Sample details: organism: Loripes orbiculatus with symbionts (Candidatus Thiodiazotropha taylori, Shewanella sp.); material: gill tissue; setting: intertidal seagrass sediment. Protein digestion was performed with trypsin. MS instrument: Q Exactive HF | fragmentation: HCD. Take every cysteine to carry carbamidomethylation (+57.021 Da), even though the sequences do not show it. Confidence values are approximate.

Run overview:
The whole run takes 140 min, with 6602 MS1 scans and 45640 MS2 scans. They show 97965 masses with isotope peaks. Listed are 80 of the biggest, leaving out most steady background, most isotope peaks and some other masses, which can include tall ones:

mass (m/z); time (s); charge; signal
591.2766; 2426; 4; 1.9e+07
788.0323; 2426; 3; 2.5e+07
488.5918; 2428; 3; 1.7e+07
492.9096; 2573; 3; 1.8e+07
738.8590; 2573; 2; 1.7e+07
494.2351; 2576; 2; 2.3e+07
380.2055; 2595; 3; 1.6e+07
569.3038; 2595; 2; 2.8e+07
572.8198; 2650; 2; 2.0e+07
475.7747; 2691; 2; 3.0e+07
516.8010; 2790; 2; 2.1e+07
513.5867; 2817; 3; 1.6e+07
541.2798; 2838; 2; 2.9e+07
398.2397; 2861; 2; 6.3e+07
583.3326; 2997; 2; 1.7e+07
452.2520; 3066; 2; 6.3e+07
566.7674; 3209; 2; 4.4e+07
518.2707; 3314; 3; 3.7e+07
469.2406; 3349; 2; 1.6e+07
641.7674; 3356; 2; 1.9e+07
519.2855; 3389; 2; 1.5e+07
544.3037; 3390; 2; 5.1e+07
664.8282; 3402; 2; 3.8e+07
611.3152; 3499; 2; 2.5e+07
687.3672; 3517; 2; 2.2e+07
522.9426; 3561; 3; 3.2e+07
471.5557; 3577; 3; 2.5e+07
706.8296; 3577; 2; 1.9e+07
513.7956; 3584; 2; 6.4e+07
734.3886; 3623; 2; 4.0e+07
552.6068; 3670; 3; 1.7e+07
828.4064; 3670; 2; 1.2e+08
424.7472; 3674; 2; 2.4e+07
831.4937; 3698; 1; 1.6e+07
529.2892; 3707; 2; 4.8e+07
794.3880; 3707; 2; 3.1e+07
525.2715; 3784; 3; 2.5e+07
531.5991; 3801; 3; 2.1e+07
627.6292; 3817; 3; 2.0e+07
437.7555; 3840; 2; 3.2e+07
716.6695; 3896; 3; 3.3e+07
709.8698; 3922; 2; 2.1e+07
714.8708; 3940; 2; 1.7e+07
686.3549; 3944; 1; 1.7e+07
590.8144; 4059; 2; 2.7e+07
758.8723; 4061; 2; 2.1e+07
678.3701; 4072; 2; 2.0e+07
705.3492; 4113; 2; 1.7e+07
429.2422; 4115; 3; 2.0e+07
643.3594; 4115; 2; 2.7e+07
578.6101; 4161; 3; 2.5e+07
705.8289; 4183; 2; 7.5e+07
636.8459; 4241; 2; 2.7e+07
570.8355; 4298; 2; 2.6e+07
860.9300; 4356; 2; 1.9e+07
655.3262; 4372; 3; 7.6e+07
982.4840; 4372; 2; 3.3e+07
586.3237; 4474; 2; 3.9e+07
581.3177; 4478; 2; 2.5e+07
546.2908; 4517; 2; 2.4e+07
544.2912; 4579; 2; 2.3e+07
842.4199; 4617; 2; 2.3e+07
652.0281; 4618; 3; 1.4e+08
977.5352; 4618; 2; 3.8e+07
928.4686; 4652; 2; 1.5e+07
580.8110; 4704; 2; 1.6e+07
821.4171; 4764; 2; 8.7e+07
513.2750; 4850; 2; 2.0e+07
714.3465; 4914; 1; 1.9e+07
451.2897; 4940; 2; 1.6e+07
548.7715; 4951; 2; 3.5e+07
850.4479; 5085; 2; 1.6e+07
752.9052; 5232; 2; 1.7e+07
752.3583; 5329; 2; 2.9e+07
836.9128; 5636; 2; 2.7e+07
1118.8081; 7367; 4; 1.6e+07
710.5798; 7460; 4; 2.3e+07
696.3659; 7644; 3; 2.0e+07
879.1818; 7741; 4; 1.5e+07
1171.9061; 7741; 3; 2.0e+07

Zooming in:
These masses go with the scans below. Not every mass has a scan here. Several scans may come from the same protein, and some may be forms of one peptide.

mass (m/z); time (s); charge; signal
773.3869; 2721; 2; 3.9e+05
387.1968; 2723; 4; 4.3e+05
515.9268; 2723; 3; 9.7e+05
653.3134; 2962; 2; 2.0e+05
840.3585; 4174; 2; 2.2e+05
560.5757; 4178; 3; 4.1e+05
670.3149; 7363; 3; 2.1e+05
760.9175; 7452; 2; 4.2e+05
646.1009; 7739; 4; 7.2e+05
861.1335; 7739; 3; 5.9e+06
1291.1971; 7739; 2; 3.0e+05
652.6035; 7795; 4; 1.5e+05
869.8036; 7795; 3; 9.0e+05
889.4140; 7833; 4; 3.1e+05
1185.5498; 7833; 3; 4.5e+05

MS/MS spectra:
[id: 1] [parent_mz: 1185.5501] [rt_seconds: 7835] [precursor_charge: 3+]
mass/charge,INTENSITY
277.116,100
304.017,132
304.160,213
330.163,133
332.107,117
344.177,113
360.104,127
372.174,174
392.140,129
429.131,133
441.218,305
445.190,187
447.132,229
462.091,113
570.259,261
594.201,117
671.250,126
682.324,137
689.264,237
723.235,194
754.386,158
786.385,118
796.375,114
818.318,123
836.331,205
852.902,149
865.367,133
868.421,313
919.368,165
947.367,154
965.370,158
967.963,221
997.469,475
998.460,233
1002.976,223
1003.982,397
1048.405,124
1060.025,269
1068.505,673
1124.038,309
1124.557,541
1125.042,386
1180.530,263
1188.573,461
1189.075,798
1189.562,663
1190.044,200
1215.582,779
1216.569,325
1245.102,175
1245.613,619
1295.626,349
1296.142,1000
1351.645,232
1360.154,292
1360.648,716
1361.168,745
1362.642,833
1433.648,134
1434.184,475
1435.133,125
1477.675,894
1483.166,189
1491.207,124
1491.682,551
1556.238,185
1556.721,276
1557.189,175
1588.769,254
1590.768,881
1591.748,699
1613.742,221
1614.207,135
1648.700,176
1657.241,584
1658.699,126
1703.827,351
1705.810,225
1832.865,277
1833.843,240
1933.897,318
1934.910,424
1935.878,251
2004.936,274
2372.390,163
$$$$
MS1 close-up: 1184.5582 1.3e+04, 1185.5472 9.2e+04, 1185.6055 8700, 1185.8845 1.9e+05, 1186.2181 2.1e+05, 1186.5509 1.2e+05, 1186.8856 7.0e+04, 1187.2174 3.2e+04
Ion assignments:
* 304.160 = y2+ +ER
* 441.218 = y3+ +H
* 570.259 = y4+ +E
* 754.386 = y6+ +AL
* 868.421 = y7+ +N
* 997.469 = y8+ +E
* 1068.505 = y9+ +A
* 1215.582 = y10+ +F
* 1362.642 = y11+ +F
* 1477.675 = y12+ +D
* 1590.768 = y13+ +L
* 1703.827 = y14+ +I
* 1832.865 = y15+ +E
* 1933.897 = y16+ +T
* 2004.936 = y17+ +A
* 1002.976 = y17++
* 1124.038 = y19++ +EL
* 1188.573 = y20++ +E
* 1245.102 = y21++ +L
* 1295.626 = y22++ +T
* 1360.154 = y23++ +E
* 1491.207 = y25++ +DF
* 330.163 = b3+ +LES
* 445.190 = b4+ +D
* 689.264 = b6+ +ED
* 836.331 = b7+ +F
* 965.370 = b8+ +E
* 1351.645 = y23-NH3++
* 671.250 = b6-H2O+
* 818.318 = b7-H2O+
* 947.367 = b8-H2O+
* 1048.405 = b9-H2O+
* 277.116 = internal FE
* 332.107 = internal ESD
* 344.177 = internal ETL
* 360.104 = internal DED
* 372.174 = internal LEE
* 447.132 = internal SDED
* 1189.075 = y20++ iso1
* 1360.648 = y23++ iso1
* 1934.910 = y16+ iso1
Top hit: LESDEDFETLEELATEILDFFAENALEHER
Confidence: almost certain, 99%
From: Dissimilatory-type sulfite reductase subunit alpha (dsrA, A0A9E4T8D3, Candidatus Thiodiazotropha)

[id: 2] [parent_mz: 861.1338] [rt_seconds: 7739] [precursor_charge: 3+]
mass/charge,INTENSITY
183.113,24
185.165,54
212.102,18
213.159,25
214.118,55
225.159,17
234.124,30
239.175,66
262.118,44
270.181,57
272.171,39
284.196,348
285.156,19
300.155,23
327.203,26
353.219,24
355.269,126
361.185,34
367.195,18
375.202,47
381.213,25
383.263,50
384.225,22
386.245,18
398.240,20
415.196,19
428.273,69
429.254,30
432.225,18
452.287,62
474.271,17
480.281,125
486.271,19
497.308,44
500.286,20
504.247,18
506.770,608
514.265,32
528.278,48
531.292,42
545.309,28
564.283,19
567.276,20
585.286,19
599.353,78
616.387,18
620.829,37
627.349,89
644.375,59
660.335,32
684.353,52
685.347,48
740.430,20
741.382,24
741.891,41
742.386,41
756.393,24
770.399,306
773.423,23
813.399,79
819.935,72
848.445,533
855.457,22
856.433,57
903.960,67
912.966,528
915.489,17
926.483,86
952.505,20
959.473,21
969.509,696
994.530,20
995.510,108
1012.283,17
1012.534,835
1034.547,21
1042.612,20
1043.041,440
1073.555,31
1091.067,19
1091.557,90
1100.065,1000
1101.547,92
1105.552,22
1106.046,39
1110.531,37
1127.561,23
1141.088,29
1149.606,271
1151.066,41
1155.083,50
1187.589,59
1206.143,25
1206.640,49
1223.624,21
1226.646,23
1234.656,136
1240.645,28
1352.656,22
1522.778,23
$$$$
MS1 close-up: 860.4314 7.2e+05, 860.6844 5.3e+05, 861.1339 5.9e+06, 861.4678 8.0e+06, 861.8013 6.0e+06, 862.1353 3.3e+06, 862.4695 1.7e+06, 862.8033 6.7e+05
Ion assignments:
* 272.171 = y2+ +PR
* 428.273 = y3+ +R
* 915.489 = y7+
* 1012.534 = y8+ +P
* 506.770 = y8++
* 1127.561 = y9+ +D
* 564.283 = y9++
* 1240.645 = y10+ +I
* 620.829 = y10++
* 685.347 = y11++ +E
* 741.891 = y12++ +L
* 770.399 = y13++ +G
* 819.935 = y14++ +V
* 848.445 = y15++ +G
* 912.966 = y16++ +E
* 969.509 = y17++ +L
* 1043.041 = y18++ +F
* 1100.065 = y19++ +N
* 1149.606 = y20++ +V
* 1206.143 = y21++ +L
* 1234.656 = y22++ +G
* 284.196 = b3+ +IGL
* 383.263 = b4+ +V
* 497.308 = b5+ +N
* 644.375 = b6+ +F
* 994.530 = y8-H2O+
* 995.510 = y8-NH3+
* 1110.531 = y9-NH3+
* 1223.624 = y10-NH3+
* 1352.656 = y11-NH3+
* 1522.778 = y13-NH3+
* 903.960 = y16-H2O++
* 1091.067 = y19-H2O++
* 1091.557 = y19-NH3++
* 1141.088 = y20-NH3++
* 480.281 = b5-NH3+
* 627.349 = b6-NH3+
* 740.430 = b7-NH3+
* 355.269 = a4+
* 855.457 = prec-NH3+++
* 185.165 = internal LV-CO
* 212.102 = internal PN
* 213.159 = internal LV
* 214.118 = internal VN
* 234.124 = internal NF-CO
* 262.118 = internal NF
* 270.181 = internal GLV
* 300.155 = internal LEG
* 327.203 = internal LVN
* 361.185 = internal VNF
* 375.202 = internal NFL
* 384.225 = internal GLVN
* 474.271 = internal LVNF
* 504.247 = internal NFLE
* 742.386 = y12++ iso1
* 1206.640 = y21++ iso1
Top hit: IGLVNFLEGVGLEIDPNMIERPR
Confidence: almost certain, 99%
From: Dissimilatory-type sulfite reductase subunit alpha (dsrA, A0A9E4T8D3, Candidatus Thiodiazotropha)

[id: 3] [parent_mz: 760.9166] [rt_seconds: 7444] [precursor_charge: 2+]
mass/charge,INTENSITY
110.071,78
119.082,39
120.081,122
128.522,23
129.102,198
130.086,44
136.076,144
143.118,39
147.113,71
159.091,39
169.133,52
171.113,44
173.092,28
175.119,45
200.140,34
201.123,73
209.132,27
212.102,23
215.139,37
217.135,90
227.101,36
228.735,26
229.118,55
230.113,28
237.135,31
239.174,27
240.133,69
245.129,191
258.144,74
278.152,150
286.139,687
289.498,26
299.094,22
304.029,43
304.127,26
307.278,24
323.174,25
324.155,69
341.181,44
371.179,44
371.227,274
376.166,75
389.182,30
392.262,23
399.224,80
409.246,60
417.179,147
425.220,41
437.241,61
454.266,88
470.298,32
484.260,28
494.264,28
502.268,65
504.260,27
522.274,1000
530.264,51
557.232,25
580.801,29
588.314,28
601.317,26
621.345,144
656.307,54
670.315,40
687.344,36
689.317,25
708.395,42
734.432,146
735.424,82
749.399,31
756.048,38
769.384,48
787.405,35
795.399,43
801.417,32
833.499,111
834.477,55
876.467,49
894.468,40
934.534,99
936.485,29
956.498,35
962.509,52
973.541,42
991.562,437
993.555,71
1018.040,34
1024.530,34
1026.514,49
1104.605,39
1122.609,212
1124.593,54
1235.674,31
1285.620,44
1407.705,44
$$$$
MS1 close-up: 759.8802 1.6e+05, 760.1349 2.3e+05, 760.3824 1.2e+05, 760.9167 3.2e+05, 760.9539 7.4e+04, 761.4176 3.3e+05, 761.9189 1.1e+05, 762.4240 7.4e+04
Ion assignments:
* 147.113 = y1+ +K
* 278.152 = y2+ +M
* 425.220 = y3+ +F
* 522.274 = y4+ +P
* 621.345 = y5+ +V
* 734.432 = y6+ +I
* 833.499 = y7+ +V
* 934.534 = y8+ +T
* 991.562 = y9+ +G
* 1122.609 = y10+ +M
* 1235.674 = y11+ +L
* 171.113 = b2+ +IG
* 286.139 = b3+ +D
* 399.224 = b4+ +L
* 530.264 = b5+ +M
* 787.405 = b8+ +GTV
* 129.102 = y1-H2O+
* 130.086 = y1-NH3+
* 504.260 = y4-H2O+
* 973.541 = y9-H2O+
* 1104.605 = y10-H2O+
* 670.315 = b7-H2O+
* 769.384 = b8-H2O+
* 143.118 = a2+
* 258.144 = a3+
* 371.227 = a4+
* 502.268 = a5+
* 201.123 = internal TV
* 217.135 = internal PF-CO
* 229.118 = internal DL
* 245.129 = internal PF
* 376.166 = internal PFM
* 389.182 = internal MGTV
* 417.179 = internal GDLM
* 120.081 = F immonium
Top hit: IGDLMGTVIVPFMK
Confidence: almost certain, 99%
From: Dissimilatory-type sulfite reductase subunit alpha (dsrA, A0A9E4T8D3, Candidatus Thiodiazotropha)

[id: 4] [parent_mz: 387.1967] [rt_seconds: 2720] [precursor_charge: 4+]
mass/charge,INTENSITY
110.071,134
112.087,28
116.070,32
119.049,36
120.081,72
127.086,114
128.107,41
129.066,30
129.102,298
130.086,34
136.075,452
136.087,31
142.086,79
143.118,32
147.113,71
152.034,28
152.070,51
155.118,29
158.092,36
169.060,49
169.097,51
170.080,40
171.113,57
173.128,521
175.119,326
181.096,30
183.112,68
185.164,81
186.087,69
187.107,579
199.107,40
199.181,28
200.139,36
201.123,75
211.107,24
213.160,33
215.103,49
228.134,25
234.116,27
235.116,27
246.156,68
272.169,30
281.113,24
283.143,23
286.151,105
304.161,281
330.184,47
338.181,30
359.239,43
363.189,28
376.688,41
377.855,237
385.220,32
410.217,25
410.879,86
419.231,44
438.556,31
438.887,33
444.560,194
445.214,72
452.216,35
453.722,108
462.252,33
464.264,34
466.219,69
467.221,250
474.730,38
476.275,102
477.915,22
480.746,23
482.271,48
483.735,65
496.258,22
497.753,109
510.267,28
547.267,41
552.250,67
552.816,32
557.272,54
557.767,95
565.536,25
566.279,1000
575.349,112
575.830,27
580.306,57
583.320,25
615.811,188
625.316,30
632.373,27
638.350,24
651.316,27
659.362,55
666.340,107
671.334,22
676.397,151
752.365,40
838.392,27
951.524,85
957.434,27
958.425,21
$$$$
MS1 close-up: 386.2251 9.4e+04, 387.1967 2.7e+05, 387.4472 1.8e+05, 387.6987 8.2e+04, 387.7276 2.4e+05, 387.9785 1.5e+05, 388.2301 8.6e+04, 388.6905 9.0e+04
Ion assignments:
* 175.119 = y1+ +R
* 304.161 = y2+ +E
* 467.221 = y3+ +Y
* 234.116 = y3++
* 580.306 = y4+ +I
* 838.392 = y6+ +EE
* 497.753 = y7++ +R
* 566.279 = y8++ +H
* 377.855 = y8+++
* 615.811 = y9++ +V
* 410.879 = y9+++
* 666.340 = y10++ +T
* 444.560 = y10+++
* 215.103 = b2+ +DV
* 483.735 = b8++
* 158.092 = y1-NH3+
* 286.151 = y2-H2O+
* 557.272 = y8-H2O++
* 557.767 = y8-NH3++
* 474.730 = b8-H2O++
* 187.107 = a2+
* 173.128 = internal VT-CO
* 183.112 = internal VT-H2O
* 201.123 = internal VT
* 338.181 = internal TVH
* 552.250 = internal HREE
* 110.071 = H immonium
* 112.087 = R-NH3 immonium
* 136.075 = Y immonium
Top hit: DVTVHREEIYER
Confidence: almost certain, 99%
From: Translational regulator CsrA (csrA, A0A944M6L4, Candidatus Thiodiazotropha)
Apparently also in the isolation window: GQVLAKPGTITPHTK [z=4] - y1+ 147.113, b2+ 186.087, y3+ 385.220, y4+ 482.271, y5+ 583.320, y9+ 951.524

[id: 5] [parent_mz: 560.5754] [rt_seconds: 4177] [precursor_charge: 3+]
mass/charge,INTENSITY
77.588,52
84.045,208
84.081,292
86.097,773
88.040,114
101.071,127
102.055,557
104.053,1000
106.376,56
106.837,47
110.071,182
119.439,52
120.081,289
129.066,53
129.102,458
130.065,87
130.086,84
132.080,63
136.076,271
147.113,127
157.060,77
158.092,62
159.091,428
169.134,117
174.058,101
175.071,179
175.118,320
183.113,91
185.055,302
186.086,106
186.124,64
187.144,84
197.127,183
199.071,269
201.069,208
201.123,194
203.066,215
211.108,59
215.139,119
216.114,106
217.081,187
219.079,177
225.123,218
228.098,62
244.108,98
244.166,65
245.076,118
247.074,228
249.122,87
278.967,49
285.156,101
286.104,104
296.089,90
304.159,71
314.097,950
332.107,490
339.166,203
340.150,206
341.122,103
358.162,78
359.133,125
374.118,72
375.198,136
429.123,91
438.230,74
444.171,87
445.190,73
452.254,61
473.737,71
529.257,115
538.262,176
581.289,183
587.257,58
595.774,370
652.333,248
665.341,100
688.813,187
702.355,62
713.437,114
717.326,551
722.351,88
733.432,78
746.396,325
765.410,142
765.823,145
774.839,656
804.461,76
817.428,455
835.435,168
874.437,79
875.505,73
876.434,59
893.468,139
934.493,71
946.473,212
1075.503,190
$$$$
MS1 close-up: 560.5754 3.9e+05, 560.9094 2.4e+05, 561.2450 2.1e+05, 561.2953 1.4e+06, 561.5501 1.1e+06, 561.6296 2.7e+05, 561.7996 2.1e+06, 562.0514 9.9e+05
Ion assignments:
* 175.118 = y1+ +R
* 304.159 = y2+ +E
* 375.198 = y3+ +A
* 746.396 = y6+ +GKW
* 817.428 = y7+ +A
* 946.473 = y8+ +E
* 473.737 = y8++
* 1075.503 = y9+ +E
* 538.262 = y9++
* 595.774 = y10++ +D
* 688.813 = y11++ +W
* 717.326 = y12++ +G
* 774.839 = y13++ +D
* 247.074 = b2+ +MD
* 158.092 = y1-NH3+
* 529.257 = y9-H2O++
* 587.257 = y10-NH3++
* 765.823 = y13-H2O++
* 219.079 = a2+
* 359.133 = internal DGW
* 374.118 = internal DEE
* 84.045 = E-H2O immonium
* 84.081 = K-NH3 immonium
* 88.040 = D immonium
* 102.055 = E immonium
* 104.053 = M immonium
* 159.091 = W immonium
Top hit: MDGWDEEAGKWAER
Confidence: almost certain, 99%
From: Dissimilatory-type sulfite reductase subunit alpha (dsrA, A0A9E4T8D3, Candidatus Thiodiazotropha)

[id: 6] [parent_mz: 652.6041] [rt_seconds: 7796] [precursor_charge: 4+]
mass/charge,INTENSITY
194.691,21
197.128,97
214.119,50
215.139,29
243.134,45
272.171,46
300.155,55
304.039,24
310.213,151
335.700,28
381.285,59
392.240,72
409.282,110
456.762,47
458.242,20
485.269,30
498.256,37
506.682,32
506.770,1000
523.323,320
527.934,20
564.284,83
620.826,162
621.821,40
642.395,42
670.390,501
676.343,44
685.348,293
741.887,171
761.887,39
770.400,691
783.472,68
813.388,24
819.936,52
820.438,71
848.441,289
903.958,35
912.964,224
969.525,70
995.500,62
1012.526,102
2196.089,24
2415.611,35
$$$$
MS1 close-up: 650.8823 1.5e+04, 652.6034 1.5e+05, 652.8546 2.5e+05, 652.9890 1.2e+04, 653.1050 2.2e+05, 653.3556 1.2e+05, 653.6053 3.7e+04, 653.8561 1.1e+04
Relative to scan 2, this peptide measures about 26.01 Da heavier. The peaks in common include scan 2's y9++, y10++, y11++, y12++, y13++, y14++, y15++ and y16++. Shifted by that mass: that scan's b3+ to 310.213, b4+ to 409.282, b5+ to 523.323, b6+ to 670.390.
Ion assignments:
* 272.171 = y2+ +PR
* 335.700 = y5++ +IER
* 458.242 = y7++ +NM
* 1012.526 = y8+ +P
* 506.770 = y8++
* 564.284 = y9++ +D
* 620.826 = y10++ +I
* 685.348 = y11++ +E
* 741.887 = y12++ +L
* 770.400 = y13++ +G
* 819.936 = y14++ +V
* 848.441 = y15++ +G
* 912.964 = y16++ +E
* 197.128 = b2+ +[Delta:H(2)C(2)]-IG
* 310.213 = b3+ +L
* 409.282 = b4+ +V
* 523.323 = b5+ +N
* 670.390 = b6+ +F
* 783.472 = b7+ +L
* 969.525 = b9+ +EG
* 995.500 = y8-NH3+
* 498.256 = y8-NH3++
* 676.343 = y11-H2O++
* 761.887 = y13-NH3++
* 903.958 = y16-H2O++
* 381.285 = a4+
* 642.395 = a6+
* 214.119 = internal VN
* 215.139 = internal LE-CO
* 243.134 = internal LE
* 300.155 = internal LEG
* 820.438 = y14++ iso1
Top hit: [Delta:H(2)C(2)]-IGLVNFLEGVGLEIDPNMIERPR
Confidence: highly likely, 85%
From: Dissimilatory-type sulfite reductase subunit alpha (dsrA, A0A9E4T8D3, Candidatus Thiodiazotropha)

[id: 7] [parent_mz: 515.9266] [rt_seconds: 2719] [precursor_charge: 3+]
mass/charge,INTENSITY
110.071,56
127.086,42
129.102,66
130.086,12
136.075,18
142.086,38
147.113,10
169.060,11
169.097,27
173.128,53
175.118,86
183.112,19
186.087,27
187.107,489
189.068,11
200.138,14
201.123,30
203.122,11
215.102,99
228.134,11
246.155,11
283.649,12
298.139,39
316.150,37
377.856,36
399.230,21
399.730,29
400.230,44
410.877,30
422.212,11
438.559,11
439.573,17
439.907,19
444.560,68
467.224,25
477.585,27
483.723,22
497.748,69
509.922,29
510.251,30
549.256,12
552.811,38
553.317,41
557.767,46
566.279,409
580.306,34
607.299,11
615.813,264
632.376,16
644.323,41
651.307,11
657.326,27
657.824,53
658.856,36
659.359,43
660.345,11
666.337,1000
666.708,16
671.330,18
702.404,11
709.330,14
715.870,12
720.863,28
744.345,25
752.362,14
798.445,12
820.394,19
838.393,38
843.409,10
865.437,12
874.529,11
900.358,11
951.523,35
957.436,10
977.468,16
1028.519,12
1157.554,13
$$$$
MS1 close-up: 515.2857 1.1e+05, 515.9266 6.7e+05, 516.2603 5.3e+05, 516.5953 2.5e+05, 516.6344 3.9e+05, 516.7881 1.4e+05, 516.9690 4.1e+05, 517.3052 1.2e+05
Same neutral mass as scan 4, in a different charge state and at about the same time. The peaks in common include that scan's y4+, y6+, y7++, y8++, y9++, y9+++, y10++ and y10+++.
Ion assignments:
* 175.118 = y1+ +R
* 467.224 = y3+ +YE
* 580.306 = y4+ +I
* 838.393 = y6+ +EE
* 497.748 = y7++ +R
* 566.279 = y8++ +H
* 615.813 = y9++ +V
* 410.877 = y9+++
* 666.337 = y10++ +T
* 444.560 = y10+++
* 715.870 = y11++ +V
* 477.585 = y11+++
* 215.102 = b2+ +DV
* 316.150 = b3+ +T
* 977.468 = y7-NH3+
* 557.767 = y8-NH3++
* 607.299 = y9-NH3++
* 657.326 = y10-H2O++
* 657.824 = y10-NH3++
* 298.139 = b3-H2O+
* 820.394 = b7-NH3+
* 187.107 = a2+
* 509.922 = prec-H2O+++
* 510.251 = prec-NH3+++
* 173.128 = internal VT-CO
* 183.112 = internal VT-H2O
* 201.123 = internal VT
* 110.071 = H immonium
* 136.075 = Y immonium
Top hit: DVTVHREEIYER
Confidence: almost certain, 99%
From: Translational regulator CsrA (csrA, A0A944M6L4, Candidatus Thiodiazotropha)

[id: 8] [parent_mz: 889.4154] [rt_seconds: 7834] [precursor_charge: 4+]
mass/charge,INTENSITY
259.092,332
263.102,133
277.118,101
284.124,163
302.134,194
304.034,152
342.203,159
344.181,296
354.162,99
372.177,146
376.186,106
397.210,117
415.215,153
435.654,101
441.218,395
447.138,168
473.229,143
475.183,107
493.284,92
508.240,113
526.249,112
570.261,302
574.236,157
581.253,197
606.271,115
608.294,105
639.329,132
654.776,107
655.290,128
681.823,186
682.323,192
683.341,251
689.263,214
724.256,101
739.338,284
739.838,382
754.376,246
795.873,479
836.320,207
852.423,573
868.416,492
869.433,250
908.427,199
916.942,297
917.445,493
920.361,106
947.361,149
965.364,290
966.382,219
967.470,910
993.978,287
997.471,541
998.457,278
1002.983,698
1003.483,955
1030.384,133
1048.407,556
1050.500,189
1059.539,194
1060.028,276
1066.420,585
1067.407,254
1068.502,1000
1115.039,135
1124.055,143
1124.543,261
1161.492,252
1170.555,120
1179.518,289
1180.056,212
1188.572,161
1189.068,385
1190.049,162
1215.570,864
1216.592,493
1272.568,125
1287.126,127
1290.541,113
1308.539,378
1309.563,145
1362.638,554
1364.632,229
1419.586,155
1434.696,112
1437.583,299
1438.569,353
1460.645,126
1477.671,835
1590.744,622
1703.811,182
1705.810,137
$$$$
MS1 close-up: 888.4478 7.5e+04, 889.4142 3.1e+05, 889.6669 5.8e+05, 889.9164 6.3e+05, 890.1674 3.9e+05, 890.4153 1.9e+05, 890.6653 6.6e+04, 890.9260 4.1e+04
Same neutral mass as scan 1, in a different charge state and at about the same time. The peaks in common include that scan's y10+, y11+, y12+, y13+, y14+, y17++, y19++ and y20++.
Ion assignments:
* 441.218 = y3+ +HER
* 570.261 = y4+ +E
* 683.341 = y5+ +L
* 754.376 = y6+ +A
* 868.416 = y7+ +N
* 997.471 = y8+ +E
* 1068.502 = y9+ +A
* 1215.570 = y10+ +F
* 608.294 = y10++
* 1362.638 = y11+ +F
* 681.823 = y11++
* 1477.671 = y12+ +D
* 739.338 = y12++
* 1590.744 = y13+ +L
* 795.873 = y13++
* 1703.811 = y14+ +I
* 852.423 = y14++
* 916.942 = y15++ +E
* 967.470 = y16++ +T
* 1002.983 = y17++ +A
* 1059.539 = y18++ +L
* 1124.055 = y19++ +E
* 1188.572 = y20++ +E
* 574.236 = b5+
* 689.263 = b6+ +D
* 836.320 = b7+ +F
* 965.364 = b8+ +E
* 1066.420 = b9+ +T
* 1179.518 = b10+ +L
* 1308.539 = b11+ +E
* 1437.583 = b12+ +E
* 277.118 = y4-NH3++
* 1050.500 = y9-H2O+
* 526.249 = y9-NH3++
* 1460.645 = y12-NH3+
* 908.427 = y15-NH3++
* 993.978 = y17-H2O++
* 1115.039 = y19-H2O++
* 1180.056 = y20-NH3++
* 1287.126 = y22-NH3++
* 947.361 = b8-H2O+
* 1048.407 = b9-H2O+
* 1161.492 = b10-H2O+
* 1290.541 = b11-H2O+
* 1419.586 = b12-H2O+
* 259.092 = internal EE
* 263.102 = internal DF
* 284.124 = internal ATE-H2O
* 302.134 = internal ATE
* 342.203 = internal ILD
* 344.181 = internal ETL
* 354.162 = internal LEE-H2O
* 372.177 = internal LEE
* 376.186 = internal LDF
* 415.215 = internal ELAT
* 447.138 = internal SDED
* 682.323 = y11++ iso1
* 739.838 = y12++ iso1
* 917.445 = y15++ iso1
* 1003.483 = y17++ iso1
* 1189.068 = y20++ iso1
Top hit: LESDEDFETLEELATEILDFFAENALEHER
Confidence: almost certain, 99%
From: Dissimilatory-type sulfite reductase subunit alpha (dsrA, A0A9E4T8D3, Candidatus Thiodiazotropha)

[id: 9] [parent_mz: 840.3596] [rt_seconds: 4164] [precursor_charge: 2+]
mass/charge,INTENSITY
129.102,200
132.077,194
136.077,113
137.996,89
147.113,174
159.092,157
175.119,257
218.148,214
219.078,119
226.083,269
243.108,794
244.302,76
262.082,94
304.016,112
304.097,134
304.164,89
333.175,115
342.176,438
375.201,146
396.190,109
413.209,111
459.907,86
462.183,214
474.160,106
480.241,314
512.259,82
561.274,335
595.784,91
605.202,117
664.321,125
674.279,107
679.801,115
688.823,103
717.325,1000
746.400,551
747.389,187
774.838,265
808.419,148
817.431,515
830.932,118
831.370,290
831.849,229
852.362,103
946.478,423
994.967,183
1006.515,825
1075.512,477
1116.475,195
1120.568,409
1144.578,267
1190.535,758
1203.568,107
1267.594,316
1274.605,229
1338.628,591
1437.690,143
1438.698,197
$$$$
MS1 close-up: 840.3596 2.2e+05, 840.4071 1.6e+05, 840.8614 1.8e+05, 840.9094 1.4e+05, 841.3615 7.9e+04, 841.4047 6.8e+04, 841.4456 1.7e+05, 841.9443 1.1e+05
Same neutral mass as scan 5, at another charge and at about the same time. Recurring here: scan 5's y6+, y7+, y8+, y9+, y10++, y11++, y12++ and y13++.
Ion assignments:
* 175.119 = y1+ +R
* 304.164 = y2+ +E
* 375.201 = y3+ +A
* 561.274 = y4+ +W
* 746.400 = y6+ +GK
* 817.431 = y7+ +A
* 946.478 = y8+ +E
* 1075.512 = y9+ +E
* 1190.535 = y10+ +D
* 595.784 = y10++
* 688.823 = y11++ +W
* 717.325 = y12++ +G
* 774.838 = y13++ +D
* 304.097 = b3+ +MDG
* 605.202 = b5+ +WD
* 679.801 = y11-H2O++
* 219.078 = a2+
* 831.370 = prec-H2O++
* 831.849 = prec-NH3++
* 474.160 = internal DGWD
* 159.092 = W immonium
Top hit: MDGWDEEAGKWAER
Confidence: almost certain, 99%
From: Dissimilatory-type sulfite reductase subunit alpha (dsrA, A0A9E4T8D3, Candidatus Thiodiazotropha)
Apparently also in the isolation window: NQVAM[Oxidation]NPTNTIFDAK [z=2] - y1+ 147.113, y2+ 218.148, b2+ 243.108, y3+ 333.175, b3+ 342.176, y7+ 808.419, y9+ 1006.515, y10+ 1120.568, y11+ 1267.594, y12+ 1338.628

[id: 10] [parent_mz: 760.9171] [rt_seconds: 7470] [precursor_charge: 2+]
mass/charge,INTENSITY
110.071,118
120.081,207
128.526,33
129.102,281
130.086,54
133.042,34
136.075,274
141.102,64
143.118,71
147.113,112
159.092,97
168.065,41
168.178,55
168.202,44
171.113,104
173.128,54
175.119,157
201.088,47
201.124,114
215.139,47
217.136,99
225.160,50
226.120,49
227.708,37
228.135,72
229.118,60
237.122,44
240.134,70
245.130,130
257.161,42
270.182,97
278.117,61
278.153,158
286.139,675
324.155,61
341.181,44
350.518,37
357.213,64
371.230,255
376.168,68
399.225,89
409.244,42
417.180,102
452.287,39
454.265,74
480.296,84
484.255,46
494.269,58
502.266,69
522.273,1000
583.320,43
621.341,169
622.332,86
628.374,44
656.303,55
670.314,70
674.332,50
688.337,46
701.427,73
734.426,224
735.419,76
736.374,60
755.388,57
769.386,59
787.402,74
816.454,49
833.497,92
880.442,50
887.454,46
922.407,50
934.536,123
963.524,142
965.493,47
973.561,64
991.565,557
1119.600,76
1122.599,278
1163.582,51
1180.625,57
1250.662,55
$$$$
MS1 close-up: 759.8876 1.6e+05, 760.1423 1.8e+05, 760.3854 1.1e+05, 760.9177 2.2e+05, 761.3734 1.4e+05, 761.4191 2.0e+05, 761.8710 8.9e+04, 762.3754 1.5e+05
Same precursor as scan 3 and at about the same time. Shared peaks include scan 3's y2+, y4+, y5+, y6+, y7+, y8+, y9+ and y10+.
Ion assignments:
* 147.113 = y1+ +K
* 278.153 = y2+ +M
* 522.273 = y4+ +PF
* 621.341 = y5+ +V
* 734.426 = y6+ +I
* 833.497 = y7+ +V
* 934.536 = y8+ +T
* 991.565 = y9+ +G
* 1122.599 = y10+ +M
* 171.113 = b2+ +IG
* 286.139 = b3+ +D
* 399.225 = b4+ +L
* 688.337 = b7+ +MGT
* 787.402 = b8+ +V
* 129.102 = y1-H2O+
* 130.086 = y1-NH3+
* 973.561 = y9-H2O+
* 670.314 = b7-H2O+
* 769.386 = b8-H2O+
* 143.118 = a2+
* 371.230 = a4+
* 173.128 = internal TV-CO
* 201.124 = internal TV
* 217.136 = internal LM-CO
* 229.118 = internal DL
* 245.130 = internal LM
* 376.168 = internal PFM
* 417.180 = internal GDLM
* 120.081 = F immonium
Top hit: IGDLMGTVIVPFMK
Confidence: almost certain, 99%
From: Dissimilatory-type sulfite reductase subunit alpha (dsrA, A0A9E4T8D3, Candidatus Thiodiazotropha)

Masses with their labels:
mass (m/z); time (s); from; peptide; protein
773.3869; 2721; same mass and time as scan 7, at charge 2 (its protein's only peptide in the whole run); DVTVHREEIYER; csrA (rests on one peptide)
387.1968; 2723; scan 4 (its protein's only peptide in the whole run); DVTVHREEIYER; csrA (rests on one peptide)
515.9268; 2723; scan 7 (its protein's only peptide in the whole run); DVTVHREEIYER; csrA (rests on one peptide)
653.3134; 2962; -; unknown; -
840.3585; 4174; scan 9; MDGWDEEAGKWAER; dsrA
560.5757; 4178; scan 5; MDGWDEEAGKWAER; dsrA
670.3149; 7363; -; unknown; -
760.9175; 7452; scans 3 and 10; IGDLMGTVIVPFMK; dsrA
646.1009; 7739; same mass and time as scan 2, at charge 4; IGLVNFLEGVGLEIDPNMIERPR; dsrA
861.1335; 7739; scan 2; IGLVNFLEGVGLEIDPNMIERPR; dsrA
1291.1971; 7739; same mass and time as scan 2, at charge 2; IGLVNFLEGVGLEIDPNMIERPR; dsrA
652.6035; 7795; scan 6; [Delta:H(2)C(2)]-IGLVNFLEGVGLEIDPNMIERPR; dsrA
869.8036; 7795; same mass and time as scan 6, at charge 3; [Delta:H(2)C(2)]-IGLVNFLEGVGLEIDPNMIERPR; dsrA
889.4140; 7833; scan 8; LESDEDFETLEELATEILDFFAENALEHER; dsrA
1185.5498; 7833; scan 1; LESDEDFETLEELATEILDFFAENALEHER; dsrA

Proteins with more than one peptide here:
- Scans 1, 2, 3, 5, 6, 8, 9 and 10: 4 peptides of Dissimilatory-type sulfite reductase subunit alpha (dsrA, A0A9E4T8D3, Candidatus Thiodiazotropha). These scans cover residues 242-285, 293-315 and 322-335 of its 338 residues.